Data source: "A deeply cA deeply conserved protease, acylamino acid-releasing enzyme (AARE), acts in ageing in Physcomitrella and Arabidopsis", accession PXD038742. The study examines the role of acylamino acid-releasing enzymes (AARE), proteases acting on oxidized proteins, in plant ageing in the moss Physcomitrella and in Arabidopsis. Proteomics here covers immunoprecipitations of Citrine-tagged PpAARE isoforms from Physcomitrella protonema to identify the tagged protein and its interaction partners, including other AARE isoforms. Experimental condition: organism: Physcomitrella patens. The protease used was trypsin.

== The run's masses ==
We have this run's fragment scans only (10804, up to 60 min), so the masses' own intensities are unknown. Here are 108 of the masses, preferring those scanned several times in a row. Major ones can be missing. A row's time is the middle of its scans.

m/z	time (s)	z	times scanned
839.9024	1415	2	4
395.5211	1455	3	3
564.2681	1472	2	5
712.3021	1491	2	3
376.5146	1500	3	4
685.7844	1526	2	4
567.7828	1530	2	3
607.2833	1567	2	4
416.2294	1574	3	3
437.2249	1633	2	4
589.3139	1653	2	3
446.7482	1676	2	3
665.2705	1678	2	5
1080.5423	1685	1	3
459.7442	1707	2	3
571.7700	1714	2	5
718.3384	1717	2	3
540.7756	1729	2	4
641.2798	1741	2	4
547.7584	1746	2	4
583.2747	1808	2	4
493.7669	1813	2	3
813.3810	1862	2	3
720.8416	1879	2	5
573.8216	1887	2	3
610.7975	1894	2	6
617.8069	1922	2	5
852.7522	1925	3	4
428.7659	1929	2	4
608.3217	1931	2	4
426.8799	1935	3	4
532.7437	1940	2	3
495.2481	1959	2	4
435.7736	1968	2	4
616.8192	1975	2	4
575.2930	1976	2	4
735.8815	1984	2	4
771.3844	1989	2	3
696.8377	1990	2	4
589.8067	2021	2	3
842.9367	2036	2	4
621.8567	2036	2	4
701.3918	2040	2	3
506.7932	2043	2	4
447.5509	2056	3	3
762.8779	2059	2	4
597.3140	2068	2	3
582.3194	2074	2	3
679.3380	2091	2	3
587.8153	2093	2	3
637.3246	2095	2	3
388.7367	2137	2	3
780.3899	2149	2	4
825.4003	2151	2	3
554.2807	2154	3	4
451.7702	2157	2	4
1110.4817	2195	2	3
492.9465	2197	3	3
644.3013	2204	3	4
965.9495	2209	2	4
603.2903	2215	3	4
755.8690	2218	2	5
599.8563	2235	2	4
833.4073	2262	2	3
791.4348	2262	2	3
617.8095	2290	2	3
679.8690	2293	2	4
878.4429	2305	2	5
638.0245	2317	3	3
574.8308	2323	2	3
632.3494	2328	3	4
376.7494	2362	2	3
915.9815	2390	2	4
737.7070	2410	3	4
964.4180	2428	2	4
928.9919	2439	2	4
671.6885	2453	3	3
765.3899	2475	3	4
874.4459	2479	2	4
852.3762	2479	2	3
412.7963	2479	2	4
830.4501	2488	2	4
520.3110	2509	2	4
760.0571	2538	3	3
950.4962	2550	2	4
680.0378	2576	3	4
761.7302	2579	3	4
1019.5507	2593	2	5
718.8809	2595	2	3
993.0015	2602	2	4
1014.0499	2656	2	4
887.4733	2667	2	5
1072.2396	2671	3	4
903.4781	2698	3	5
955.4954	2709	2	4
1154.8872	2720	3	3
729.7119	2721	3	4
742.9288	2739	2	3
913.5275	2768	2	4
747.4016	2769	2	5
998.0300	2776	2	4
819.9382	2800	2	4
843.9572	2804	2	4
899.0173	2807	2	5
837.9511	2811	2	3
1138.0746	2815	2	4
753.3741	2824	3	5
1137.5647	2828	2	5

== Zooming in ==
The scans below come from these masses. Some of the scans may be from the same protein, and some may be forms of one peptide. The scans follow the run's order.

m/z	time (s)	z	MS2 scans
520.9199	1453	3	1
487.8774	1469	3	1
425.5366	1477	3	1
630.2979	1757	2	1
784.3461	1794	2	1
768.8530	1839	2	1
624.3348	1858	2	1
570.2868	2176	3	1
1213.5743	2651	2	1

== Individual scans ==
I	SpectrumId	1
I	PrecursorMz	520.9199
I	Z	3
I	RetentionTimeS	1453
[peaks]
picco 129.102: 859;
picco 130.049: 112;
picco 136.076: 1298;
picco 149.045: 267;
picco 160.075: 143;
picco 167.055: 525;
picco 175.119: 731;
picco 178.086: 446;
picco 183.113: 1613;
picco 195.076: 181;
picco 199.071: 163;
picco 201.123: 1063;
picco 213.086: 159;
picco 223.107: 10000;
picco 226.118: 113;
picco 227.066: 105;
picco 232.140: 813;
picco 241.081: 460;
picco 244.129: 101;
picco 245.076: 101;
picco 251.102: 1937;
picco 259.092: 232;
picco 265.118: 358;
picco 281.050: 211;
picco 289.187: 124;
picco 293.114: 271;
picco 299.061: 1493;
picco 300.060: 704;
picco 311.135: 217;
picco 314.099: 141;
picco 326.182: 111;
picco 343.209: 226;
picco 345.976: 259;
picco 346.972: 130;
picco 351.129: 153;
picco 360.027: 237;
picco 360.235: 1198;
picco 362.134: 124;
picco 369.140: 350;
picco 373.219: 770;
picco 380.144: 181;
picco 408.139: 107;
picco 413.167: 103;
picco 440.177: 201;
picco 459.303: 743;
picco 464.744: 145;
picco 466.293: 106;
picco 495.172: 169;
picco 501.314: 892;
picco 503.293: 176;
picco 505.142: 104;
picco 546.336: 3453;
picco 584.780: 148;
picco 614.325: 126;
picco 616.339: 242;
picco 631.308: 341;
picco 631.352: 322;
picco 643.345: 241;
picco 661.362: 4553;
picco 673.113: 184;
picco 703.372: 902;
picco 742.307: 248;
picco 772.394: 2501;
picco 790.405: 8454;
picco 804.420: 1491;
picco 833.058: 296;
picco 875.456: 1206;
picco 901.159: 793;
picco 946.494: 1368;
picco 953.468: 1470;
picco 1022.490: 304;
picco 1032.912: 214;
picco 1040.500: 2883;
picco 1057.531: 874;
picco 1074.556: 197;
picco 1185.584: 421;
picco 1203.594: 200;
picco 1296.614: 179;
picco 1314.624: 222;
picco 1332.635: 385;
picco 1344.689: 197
Ranking:
1. EVEEQAATSDKPTR	99%
Fragment assignments:
y(1) 175.12
a(2) 201.12
y(3) 373.22
y(9)-H2O 2+ 464.74
y(4) 501.31
y(5) 616.34
y(6) 703.37
y(7) 804.42
y(8) 875.46
y(9) 946.49
y(10)-NH3 1057.53
y(10) 1074.56
y(11)-H2O 1185.58
y(11) 1203.59
y(12)-H2O 1314.62
y(12) 1332.64

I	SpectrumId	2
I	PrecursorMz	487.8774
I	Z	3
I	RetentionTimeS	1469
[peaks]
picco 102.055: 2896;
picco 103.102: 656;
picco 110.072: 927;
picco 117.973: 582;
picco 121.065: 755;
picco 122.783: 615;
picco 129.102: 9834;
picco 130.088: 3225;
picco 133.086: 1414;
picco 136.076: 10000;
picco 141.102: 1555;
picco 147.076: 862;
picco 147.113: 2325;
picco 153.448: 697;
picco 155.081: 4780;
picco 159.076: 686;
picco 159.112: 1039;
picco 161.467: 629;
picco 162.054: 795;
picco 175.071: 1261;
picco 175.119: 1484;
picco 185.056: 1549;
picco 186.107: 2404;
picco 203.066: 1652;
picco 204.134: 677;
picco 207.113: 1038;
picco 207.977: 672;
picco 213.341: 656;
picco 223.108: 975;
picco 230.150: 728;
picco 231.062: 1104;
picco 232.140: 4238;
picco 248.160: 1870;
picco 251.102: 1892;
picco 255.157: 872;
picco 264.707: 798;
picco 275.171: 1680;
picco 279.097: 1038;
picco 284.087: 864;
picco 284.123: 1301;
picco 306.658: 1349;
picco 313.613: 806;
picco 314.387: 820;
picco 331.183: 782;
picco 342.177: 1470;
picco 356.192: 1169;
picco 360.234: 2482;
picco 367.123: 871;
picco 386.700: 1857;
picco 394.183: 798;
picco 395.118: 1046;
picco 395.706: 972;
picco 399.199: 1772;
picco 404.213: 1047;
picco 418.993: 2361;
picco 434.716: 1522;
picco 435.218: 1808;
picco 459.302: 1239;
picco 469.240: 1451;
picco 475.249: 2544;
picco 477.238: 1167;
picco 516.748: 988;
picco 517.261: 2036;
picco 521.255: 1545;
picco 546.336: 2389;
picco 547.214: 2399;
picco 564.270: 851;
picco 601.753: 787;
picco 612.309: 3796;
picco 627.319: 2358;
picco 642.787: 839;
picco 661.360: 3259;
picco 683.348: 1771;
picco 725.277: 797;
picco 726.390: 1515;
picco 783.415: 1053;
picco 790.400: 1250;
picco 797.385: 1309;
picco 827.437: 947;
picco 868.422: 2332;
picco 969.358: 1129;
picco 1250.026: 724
Ranking:
1. EADDYANAHAEGAK	99%
Fragment assignments:
a(1) 102.06
immonium H 110.07
y(1)-H2O 129.10
y(1)-NH3 130.09
immonium Y 136.08
y(1) 147.11
y(3) 275.17
y(6) 2+ 306.66
y(7) 2+ 342.18
internal-ANAH 394.18
y(8) 2+ 399.20
y(4) 404.21
y(9) 2+ 434.72
y(5) 475.25
y(6) 612.31
y(7) 683.35
y(8) 797.39
y(9) 868.42

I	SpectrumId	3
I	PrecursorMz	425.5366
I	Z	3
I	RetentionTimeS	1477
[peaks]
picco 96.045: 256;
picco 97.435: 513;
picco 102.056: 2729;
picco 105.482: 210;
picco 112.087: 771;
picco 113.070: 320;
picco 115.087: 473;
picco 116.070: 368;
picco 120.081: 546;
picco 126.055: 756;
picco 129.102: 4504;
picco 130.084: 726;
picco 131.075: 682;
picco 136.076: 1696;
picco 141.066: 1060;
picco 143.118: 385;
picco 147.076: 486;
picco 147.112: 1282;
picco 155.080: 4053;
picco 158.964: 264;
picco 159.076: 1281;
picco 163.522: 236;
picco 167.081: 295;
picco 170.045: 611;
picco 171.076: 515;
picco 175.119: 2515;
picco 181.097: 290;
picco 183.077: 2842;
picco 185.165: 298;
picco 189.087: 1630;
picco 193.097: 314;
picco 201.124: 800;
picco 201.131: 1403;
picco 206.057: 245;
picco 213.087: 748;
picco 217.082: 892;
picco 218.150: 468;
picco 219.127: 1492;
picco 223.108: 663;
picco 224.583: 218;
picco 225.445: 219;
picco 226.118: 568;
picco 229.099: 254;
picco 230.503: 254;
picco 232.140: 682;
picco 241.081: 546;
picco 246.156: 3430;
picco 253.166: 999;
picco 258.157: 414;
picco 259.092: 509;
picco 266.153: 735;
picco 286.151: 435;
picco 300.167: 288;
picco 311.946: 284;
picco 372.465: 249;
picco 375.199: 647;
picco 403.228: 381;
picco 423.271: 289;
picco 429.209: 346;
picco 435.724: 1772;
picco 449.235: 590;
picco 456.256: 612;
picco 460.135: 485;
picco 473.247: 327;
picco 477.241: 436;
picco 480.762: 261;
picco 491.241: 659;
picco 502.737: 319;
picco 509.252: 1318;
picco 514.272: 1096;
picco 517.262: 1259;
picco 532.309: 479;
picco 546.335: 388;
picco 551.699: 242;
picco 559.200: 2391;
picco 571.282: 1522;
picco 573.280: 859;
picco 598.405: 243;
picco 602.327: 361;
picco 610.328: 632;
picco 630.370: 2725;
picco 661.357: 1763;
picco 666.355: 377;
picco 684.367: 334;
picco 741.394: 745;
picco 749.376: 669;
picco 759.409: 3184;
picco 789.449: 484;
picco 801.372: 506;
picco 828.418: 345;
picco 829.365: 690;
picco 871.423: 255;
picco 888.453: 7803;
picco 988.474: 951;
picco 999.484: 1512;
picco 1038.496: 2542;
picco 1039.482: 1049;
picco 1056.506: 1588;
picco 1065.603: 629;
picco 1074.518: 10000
Ranking:
1. EAGEEEVREAR	99%
Fragment assignments:
a(1) 102.06
immonium R-NH3 112.09
y(1) 175.12
b(2)-H2O 183.08
internal-EE-H2O 241.08
y(2) 246.16
internal-RE-CO 258.16
internal-EE 259.09
y(4) 2+ 266.15
internal-RE 286.15
y(3) 375.20
y(7)-H2O 2+ 435.72
internal-VREA 456.26
y(8) 2+ 509.25
y(4)-NH3 514.27
y(10) 2+ 573.28
y(5) 630.37
y(6)-H2O 741.39
y(6) 759.41
y(7)-NH3 871.42
y(7) 888.45
y(8)-H2O 999.48
y(9)-H2O 1056.51
y(9) 1074.52

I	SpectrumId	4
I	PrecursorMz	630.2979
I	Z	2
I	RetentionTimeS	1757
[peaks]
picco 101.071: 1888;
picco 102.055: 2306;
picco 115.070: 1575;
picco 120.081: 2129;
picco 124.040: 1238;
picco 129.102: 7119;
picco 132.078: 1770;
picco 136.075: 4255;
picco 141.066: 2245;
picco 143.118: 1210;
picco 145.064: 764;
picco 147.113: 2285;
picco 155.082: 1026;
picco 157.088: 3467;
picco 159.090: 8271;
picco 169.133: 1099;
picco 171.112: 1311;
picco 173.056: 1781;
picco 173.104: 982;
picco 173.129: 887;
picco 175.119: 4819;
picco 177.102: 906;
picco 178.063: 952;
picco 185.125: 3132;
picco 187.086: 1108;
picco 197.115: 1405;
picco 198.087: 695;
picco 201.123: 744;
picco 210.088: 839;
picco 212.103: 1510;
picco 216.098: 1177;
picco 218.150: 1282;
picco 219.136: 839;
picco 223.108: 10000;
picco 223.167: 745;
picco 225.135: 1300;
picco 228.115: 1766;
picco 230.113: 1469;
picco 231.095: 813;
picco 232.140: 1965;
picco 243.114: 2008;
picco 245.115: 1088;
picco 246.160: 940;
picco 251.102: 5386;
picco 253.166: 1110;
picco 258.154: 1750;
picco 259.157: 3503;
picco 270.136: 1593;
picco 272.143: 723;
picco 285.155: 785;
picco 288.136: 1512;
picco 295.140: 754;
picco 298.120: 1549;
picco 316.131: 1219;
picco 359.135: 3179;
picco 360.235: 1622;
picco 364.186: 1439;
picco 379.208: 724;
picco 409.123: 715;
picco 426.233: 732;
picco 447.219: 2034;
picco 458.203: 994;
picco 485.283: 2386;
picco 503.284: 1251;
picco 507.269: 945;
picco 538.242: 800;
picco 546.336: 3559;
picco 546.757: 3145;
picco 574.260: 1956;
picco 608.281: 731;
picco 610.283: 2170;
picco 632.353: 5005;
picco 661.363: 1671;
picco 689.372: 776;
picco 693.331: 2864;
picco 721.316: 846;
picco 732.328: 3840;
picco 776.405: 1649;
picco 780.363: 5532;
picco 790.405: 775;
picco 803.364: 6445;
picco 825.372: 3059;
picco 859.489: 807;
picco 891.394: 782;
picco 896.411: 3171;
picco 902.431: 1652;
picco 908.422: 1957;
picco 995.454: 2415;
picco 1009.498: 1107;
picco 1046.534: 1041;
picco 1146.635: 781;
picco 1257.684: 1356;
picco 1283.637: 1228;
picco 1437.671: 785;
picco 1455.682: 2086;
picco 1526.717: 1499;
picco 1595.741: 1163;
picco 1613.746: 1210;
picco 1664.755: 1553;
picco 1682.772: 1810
Ranking:
1. SYLASQYGGDAK	99%
Fragment assignments:
immonium Q 101.07
y(1)-H2O 129.10
immonium Y 136.08
y(1) 147.11
y(2)-NH3 201.12
y(2) 218.15
a(2) 223.11
b(2) 251.10
b(3) 364.19
y(5) 447.22
y(6) 610.28
y(7)-NH3 721.32
y(8) 825.37
y(9) 896.41
y(10) 1009.50

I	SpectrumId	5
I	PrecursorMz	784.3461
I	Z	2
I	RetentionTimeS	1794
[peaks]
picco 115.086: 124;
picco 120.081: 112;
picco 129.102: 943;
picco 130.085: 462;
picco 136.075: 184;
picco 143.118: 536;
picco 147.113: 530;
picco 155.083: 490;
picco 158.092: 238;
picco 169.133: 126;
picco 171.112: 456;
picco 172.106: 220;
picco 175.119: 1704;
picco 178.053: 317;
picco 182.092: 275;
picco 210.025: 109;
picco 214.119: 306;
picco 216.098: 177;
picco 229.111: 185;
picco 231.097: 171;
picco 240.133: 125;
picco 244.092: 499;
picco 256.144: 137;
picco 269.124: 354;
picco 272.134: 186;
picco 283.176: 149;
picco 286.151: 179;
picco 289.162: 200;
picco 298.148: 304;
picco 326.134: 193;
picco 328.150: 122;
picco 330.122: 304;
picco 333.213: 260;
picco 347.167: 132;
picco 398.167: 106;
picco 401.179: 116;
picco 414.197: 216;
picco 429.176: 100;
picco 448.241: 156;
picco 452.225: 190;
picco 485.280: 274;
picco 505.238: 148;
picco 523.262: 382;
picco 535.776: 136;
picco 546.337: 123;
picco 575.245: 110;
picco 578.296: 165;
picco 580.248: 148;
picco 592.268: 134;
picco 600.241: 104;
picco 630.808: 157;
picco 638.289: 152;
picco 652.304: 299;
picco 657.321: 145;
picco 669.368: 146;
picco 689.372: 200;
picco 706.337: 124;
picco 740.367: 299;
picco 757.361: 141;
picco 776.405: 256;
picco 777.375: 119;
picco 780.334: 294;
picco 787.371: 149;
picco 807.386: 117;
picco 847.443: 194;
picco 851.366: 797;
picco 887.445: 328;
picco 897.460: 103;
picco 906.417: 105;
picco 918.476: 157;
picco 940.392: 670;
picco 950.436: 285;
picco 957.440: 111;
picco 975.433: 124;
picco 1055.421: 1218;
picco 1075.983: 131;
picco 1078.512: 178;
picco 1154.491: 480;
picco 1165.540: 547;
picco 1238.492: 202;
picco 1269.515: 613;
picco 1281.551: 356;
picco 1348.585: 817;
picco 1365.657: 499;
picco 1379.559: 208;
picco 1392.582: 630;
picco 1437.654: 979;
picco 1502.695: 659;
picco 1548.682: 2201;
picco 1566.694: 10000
Ranking:
1. GLQDVDC[Carbamidomethyl]QEAYNR	99%
Fragment assignments:
immonium Y 136.08
a(2) 143.12
y(1)-NH3 158.09
b(2) 171.11
y(1) 175.12
y(2)-NH3 272.13
y(2) 289.16
b(4) 414.20
y(3) 452.23
y(4) 523.26
y(5) 652.30
y(7) 940.39
y(8) 1055.42
y(9) 1154.49
y(10) 1269.52
y(11)-H2O 1379.56
Likely also present: VPTEVDTEKPSEEEAEATTER, 3+, precursor 783.03. Ions: y(6) 706.34, y(7) 777.38, y(8) 906.42, y(12) 1348.59

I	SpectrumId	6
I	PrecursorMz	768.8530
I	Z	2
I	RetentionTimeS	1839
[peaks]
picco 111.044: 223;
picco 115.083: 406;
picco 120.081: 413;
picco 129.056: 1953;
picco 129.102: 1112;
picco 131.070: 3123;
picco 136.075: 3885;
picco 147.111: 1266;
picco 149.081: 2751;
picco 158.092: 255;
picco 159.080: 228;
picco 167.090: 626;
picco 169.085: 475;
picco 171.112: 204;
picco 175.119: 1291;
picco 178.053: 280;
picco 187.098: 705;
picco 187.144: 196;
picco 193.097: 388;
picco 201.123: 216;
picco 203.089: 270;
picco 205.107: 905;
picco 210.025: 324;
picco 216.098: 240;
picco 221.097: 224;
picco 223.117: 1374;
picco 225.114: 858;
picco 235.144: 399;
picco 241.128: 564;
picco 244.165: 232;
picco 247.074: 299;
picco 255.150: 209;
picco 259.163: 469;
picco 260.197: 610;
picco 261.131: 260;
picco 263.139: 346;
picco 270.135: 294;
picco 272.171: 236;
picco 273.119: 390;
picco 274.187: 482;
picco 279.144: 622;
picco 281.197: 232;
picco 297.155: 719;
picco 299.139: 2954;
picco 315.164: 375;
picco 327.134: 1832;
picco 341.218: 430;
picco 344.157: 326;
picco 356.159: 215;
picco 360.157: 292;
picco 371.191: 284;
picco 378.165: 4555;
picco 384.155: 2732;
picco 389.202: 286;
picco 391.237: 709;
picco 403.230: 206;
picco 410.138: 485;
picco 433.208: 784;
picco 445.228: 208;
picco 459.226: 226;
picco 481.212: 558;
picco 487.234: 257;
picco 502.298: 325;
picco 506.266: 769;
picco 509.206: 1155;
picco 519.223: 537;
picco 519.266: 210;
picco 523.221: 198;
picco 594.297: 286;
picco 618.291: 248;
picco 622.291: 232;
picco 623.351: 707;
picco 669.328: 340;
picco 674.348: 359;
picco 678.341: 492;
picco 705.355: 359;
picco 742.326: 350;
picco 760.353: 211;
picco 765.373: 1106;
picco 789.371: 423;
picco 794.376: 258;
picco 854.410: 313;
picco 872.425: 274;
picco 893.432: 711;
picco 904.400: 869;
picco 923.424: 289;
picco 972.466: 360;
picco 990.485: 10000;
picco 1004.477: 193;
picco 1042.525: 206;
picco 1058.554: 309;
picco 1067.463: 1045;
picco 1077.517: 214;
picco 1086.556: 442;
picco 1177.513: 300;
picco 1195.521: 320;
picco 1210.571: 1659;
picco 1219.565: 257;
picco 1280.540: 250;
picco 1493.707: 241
Ranking:
1. YYGYPQSSTSEVR	99%
Fragment assignments:
immonium Y 136.08
y(1)-NH3 158.09
y(1) 175.12
y(2) 274.19
a(2) 299.14
b(2) 327.13
a(3) 356.16
b(3) 384.16
y(3) 403.23
y(9)-NH3 2+ 487.23
y(6) 678.34
y(7) 765.37
y(8) 893.43
y(9)-H2O 972.47
y(9) 990.49
y(11) 1210.57
Likely also present: ASNAQYDDGDVLDR, 2+, precursor 769.84. Ions: b(3) 273.12, b(4) 344.16, y(4) 502.30, y(6) 674.35, y(7) 789.37, y(8) 904.40, y(9) 1067.46, y(10) 1195.52

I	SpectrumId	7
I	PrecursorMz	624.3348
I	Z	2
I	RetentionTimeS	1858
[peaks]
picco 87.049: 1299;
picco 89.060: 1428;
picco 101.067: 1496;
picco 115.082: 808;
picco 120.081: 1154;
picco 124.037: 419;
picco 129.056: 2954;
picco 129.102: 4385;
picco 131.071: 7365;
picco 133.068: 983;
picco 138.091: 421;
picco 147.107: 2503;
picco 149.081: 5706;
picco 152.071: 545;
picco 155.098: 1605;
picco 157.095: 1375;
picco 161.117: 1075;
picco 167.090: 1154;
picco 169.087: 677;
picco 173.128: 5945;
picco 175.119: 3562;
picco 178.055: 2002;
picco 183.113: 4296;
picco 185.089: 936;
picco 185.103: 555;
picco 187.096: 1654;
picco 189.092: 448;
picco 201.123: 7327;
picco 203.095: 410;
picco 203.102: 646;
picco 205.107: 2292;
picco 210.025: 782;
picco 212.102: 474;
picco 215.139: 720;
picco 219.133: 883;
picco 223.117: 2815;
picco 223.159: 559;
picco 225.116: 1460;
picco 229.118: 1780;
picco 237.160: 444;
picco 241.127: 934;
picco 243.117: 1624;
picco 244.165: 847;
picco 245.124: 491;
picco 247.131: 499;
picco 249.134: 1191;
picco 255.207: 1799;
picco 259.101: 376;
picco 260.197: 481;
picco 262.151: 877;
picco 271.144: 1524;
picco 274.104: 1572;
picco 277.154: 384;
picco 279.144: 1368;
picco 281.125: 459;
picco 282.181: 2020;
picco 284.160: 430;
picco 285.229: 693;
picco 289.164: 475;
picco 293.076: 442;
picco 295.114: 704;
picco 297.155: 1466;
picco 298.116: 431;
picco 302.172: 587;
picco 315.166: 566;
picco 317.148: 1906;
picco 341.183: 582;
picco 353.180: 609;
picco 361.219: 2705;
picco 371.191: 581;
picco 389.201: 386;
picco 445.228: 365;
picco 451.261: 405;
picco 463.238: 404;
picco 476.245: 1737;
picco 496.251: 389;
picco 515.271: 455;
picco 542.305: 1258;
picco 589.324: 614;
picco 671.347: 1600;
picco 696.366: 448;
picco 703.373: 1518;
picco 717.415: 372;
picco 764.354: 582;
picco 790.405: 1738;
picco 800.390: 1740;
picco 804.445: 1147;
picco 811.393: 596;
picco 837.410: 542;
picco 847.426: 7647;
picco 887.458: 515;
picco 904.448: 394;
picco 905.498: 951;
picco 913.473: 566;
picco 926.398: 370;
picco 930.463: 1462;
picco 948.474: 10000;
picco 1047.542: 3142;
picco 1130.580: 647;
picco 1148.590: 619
Ranking:
1. VTVTGSNIDVSR	99%
Fragment assignments:
a(2) 173.13
y(1) 175.12
b(2)-H2O 183.11
b(2) 201.12
y(2)-NH3 245.12
internal-GSN 259.10
y(2) 262.15
b(3)-H2O 282.18
internal-TVT-H2O 284.16
internal-SNI-H2O 297.16
internal-TVT 302.17
internal-SNI 315.17
y(3) 361.22
y(4) 476.25
y(10)-H2O 2+ 515.27
y(6) 703.37
y(7) 790.41
y(8) 847.43
y(9)-H2O 930.46
y(9) 948.47
y(10) 1047.54
y(11)-H2O 1130.58
y(11) 1148.59

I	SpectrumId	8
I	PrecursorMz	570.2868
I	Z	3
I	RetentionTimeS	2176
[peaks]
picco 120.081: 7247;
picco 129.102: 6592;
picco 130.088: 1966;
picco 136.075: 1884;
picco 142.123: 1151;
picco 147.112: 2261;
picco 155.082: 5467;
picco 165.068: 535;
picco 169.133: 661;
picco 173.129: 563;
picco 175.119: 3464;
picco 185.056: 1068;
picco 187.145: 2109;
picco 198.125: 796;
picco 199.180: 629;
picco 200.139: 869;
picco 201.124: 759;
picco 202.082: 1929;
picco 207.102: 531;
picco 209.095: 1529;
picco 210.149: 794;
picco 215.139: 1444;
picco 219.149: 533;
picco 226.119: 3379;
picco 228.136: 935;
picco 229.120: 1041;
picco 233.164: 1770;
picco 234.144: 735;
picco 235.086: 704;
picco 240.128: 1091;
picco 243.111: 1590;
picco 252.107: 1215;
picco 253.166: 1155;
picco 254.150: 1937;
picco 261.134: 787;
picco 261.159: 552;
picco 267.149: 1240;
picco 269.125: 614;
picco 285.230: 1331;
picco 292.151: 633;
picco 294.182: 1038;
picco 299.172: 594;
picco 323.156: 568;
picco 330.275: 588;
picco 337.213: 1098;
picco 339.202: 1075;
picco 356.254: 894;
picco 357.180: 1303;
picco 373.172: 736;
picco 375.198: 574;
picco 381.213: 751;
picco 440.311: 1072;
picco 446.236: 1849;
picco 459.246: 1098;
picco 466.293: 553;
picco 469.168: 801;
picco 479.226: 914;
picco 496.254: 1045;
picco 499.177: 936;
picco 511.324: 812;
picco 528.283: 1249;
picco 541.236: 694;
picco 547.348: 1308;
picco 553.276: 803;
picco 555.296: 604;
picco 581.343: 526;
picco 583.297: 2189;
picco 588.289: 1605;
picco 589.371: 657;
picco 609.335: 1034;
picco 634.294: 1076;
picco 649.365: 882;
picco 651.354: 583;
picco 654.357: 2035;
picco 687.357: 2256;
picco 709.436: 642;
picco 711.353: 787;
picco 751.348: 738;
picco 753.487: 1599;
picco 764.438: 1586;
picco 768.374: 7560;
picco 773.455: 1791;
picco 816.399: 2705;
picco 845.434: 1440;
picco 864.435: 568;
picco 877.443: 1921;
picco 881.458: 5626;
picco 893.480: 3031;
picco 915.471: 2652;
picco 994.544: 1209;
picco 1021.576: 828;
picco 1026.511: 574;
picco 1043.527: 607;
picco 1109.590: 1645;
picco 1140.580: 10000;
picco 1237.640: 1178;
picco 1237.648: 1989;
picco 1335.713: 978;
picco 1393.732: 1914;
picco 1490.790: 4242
Ranking:
1. SNNPGVPQVEVEFHR	99%
Fragment assignments:
immonium F 120.08
y(1) 175.12
b(2)-NH3 185.06
b(2) 202.08
internal-PGV 254.15
internal-NPG 269.13
y(3) 459.25
y(4) 588.29
y(5) 687.36
y(6) 816.40
y(7) 915.47
y(8) 1043.53
y(9) 1140.58
y(12) 1393.73

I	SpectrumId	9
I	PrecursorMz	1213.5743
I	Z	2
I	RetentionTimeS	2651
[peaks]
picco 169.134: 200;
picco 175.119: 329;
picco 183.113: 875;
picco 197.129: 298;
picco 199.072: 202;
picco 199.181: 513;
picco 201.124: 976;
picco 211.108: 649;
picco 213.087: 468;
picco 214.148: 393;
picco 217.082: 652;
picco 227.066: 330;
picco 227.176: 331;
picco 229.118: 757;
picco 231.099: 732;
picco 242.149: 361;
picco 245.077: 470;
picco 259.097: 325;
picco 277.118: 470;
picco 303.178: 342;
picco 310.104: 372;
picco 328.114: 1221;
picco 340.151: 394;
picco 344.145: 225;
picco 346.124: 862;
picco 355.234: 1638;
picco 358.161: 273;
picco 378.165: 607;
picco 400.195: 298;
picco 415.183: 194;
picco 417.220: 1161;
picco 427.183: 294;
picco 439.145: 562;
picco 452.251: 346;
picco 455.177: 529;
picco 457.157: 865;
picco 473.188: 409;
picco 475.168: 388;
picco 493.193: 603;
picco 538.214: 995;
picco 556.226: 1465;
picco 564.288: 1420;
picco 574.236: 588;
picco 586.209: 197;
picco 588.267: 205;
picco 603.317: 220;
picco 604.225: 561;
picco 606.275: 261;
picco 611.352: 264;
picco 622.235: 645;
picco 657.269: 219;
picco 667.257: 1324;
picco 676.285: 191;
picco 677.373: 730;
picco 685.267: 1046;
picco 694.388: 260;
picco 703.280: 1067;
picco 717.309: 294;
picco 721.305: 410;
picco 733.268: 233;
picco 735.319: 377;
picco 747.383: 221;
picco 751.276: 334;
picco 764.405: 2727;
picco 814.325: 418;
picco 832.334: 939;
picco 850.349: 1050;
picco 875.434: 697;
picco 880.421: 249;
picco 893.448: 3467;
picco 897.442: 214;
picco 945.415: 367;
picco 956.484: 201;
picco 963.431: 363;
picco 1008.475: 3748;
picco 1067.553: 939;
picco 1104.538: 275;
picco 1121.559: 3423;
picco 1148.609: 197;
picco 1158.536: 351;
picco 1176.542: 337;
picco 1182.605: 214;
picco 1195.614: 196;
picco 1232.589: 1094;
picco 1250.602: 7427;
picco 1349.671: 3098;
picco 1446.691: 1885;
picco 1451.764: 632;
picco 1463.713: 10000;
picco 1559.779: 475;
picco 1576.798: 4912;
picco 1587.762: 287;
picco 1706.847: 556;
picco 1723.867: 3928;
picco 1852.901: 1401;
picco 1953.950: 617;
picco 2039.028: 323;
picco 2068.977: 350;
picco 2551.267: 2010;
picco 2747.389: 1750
Ranking:
1. EVEDTEFINVEIDESLFNRQ	99%
Fragment assignments:
internal-DT-H2O 199.07
a(2) 201.12
b(2)-H2O 211.11
internal-TE-H2O 213.09
internal-DT 217.08
internal-ED-H2O 227.07
b(2) 229.12
internal-TE 231.10
internal-ED 245.08
internal-EF 277.12
y(2) 303.18
internal-EDT-H2O 328.11
b(3)-H2O 340.15
internal-VED 344.15
internal-EDT 346.12
b(3) 358.16
internal-TEF 378.17
y(3)-NH3 400.20
y(3) 417.22
b(4)-H2O 455.18
b(4) 473.19
internal-EDTE 475.17
internal-DTEF 493.19
b(5)-H2O 556.23
y(4) 564.29
b(5) 574.24
y(5) 677.37
b(6)-H2O 685.27
b(6) 703.28
y(6)-NH3 747.38
y(6) 764.41
b(7)-H2O 832.33
b(7) 850.35
y(7)-H2O 875.43
y(7) 893.45
b(8)-H2O 945.42
b(8) 963.43
y(8) 1008.48
y(9)-NH3 1104.54
y(9) 1121.56
b(10)-H2O 1158.54
b(10) 1176.54
y(10)-H2O 1232.59
y(10) 1250.60
y(11) 1349.67
y(12)-NH3 1446.69
y(12) 1463.71
y(13)-NH3 1559.78
y(13) 1576.80
y(14)-NH3 1706.85
y(14) 1723.87
y(15) 1852.90
y(16) 1953.95
y(17) 2068.98

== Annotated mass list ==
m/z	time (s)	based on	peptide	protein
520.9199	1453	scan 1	EVEEQAATSDKPTR	Rhodanese domain-containing protein (A0A2K1KIA3)
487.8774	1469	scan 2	EADDYANAHAEGAK	Rhodanese domain-containing protein (A0A2K1KIA3)
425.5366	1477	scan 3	EAGEEEVREAR	J domain-containing protein (A0A2K1IVX0)
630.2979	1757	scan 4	SYLASQYGGDAK	J domain-containing protein (A0A2K1IVX0)
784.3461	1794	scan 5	GLQDVDC[Carbamidomethyl]QEAYNR	Rhodanese domain-containing protein (A0A2K1KIA3)
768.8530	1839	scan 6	YYGYPQSSTSEVR	HMA domain-containing protein (A0A2K1KDZ1)
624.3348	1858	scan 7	VTVTGSNIDVSR	HMA domain-containing protein (A0A2K1KDZ1)
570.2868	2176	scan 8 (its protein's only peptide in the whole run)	SNNPGVPQVEVEFHR	HMG box domain-containing protein (A0A2K1LAR3) (rests on one peptide)
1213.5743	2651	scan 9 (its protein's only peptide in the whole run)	EVEDTEFINVEIDESLFNRQ	30S ribosomal protein (A0A2K1K2W2) (rests on one peptide)

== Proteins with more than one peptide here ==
- Scans 1, 2 and 5: 3 peptides of Rhodanese domain-containing protein (LOC112282484, A0A2K1KIA3, Physcomitrium patens). These scans cover residues 44-57, 114-126 and 139-152 of its 278 residues.
- Scans 3 and 4: 2 peptides of J domain-containing protein (LOC112273673, A0A2K1IVX0, Physcomitrium patens). These scans cover residues 121-143 of its 298 residues.
- Scans 6 and 7: 2 peptides of HMA domain-containing protein (LOC112283669, A0A2K1KDZ1, Physcomitrium patens). These scans cover residues 37-49 and 151-162 of its 372 residues.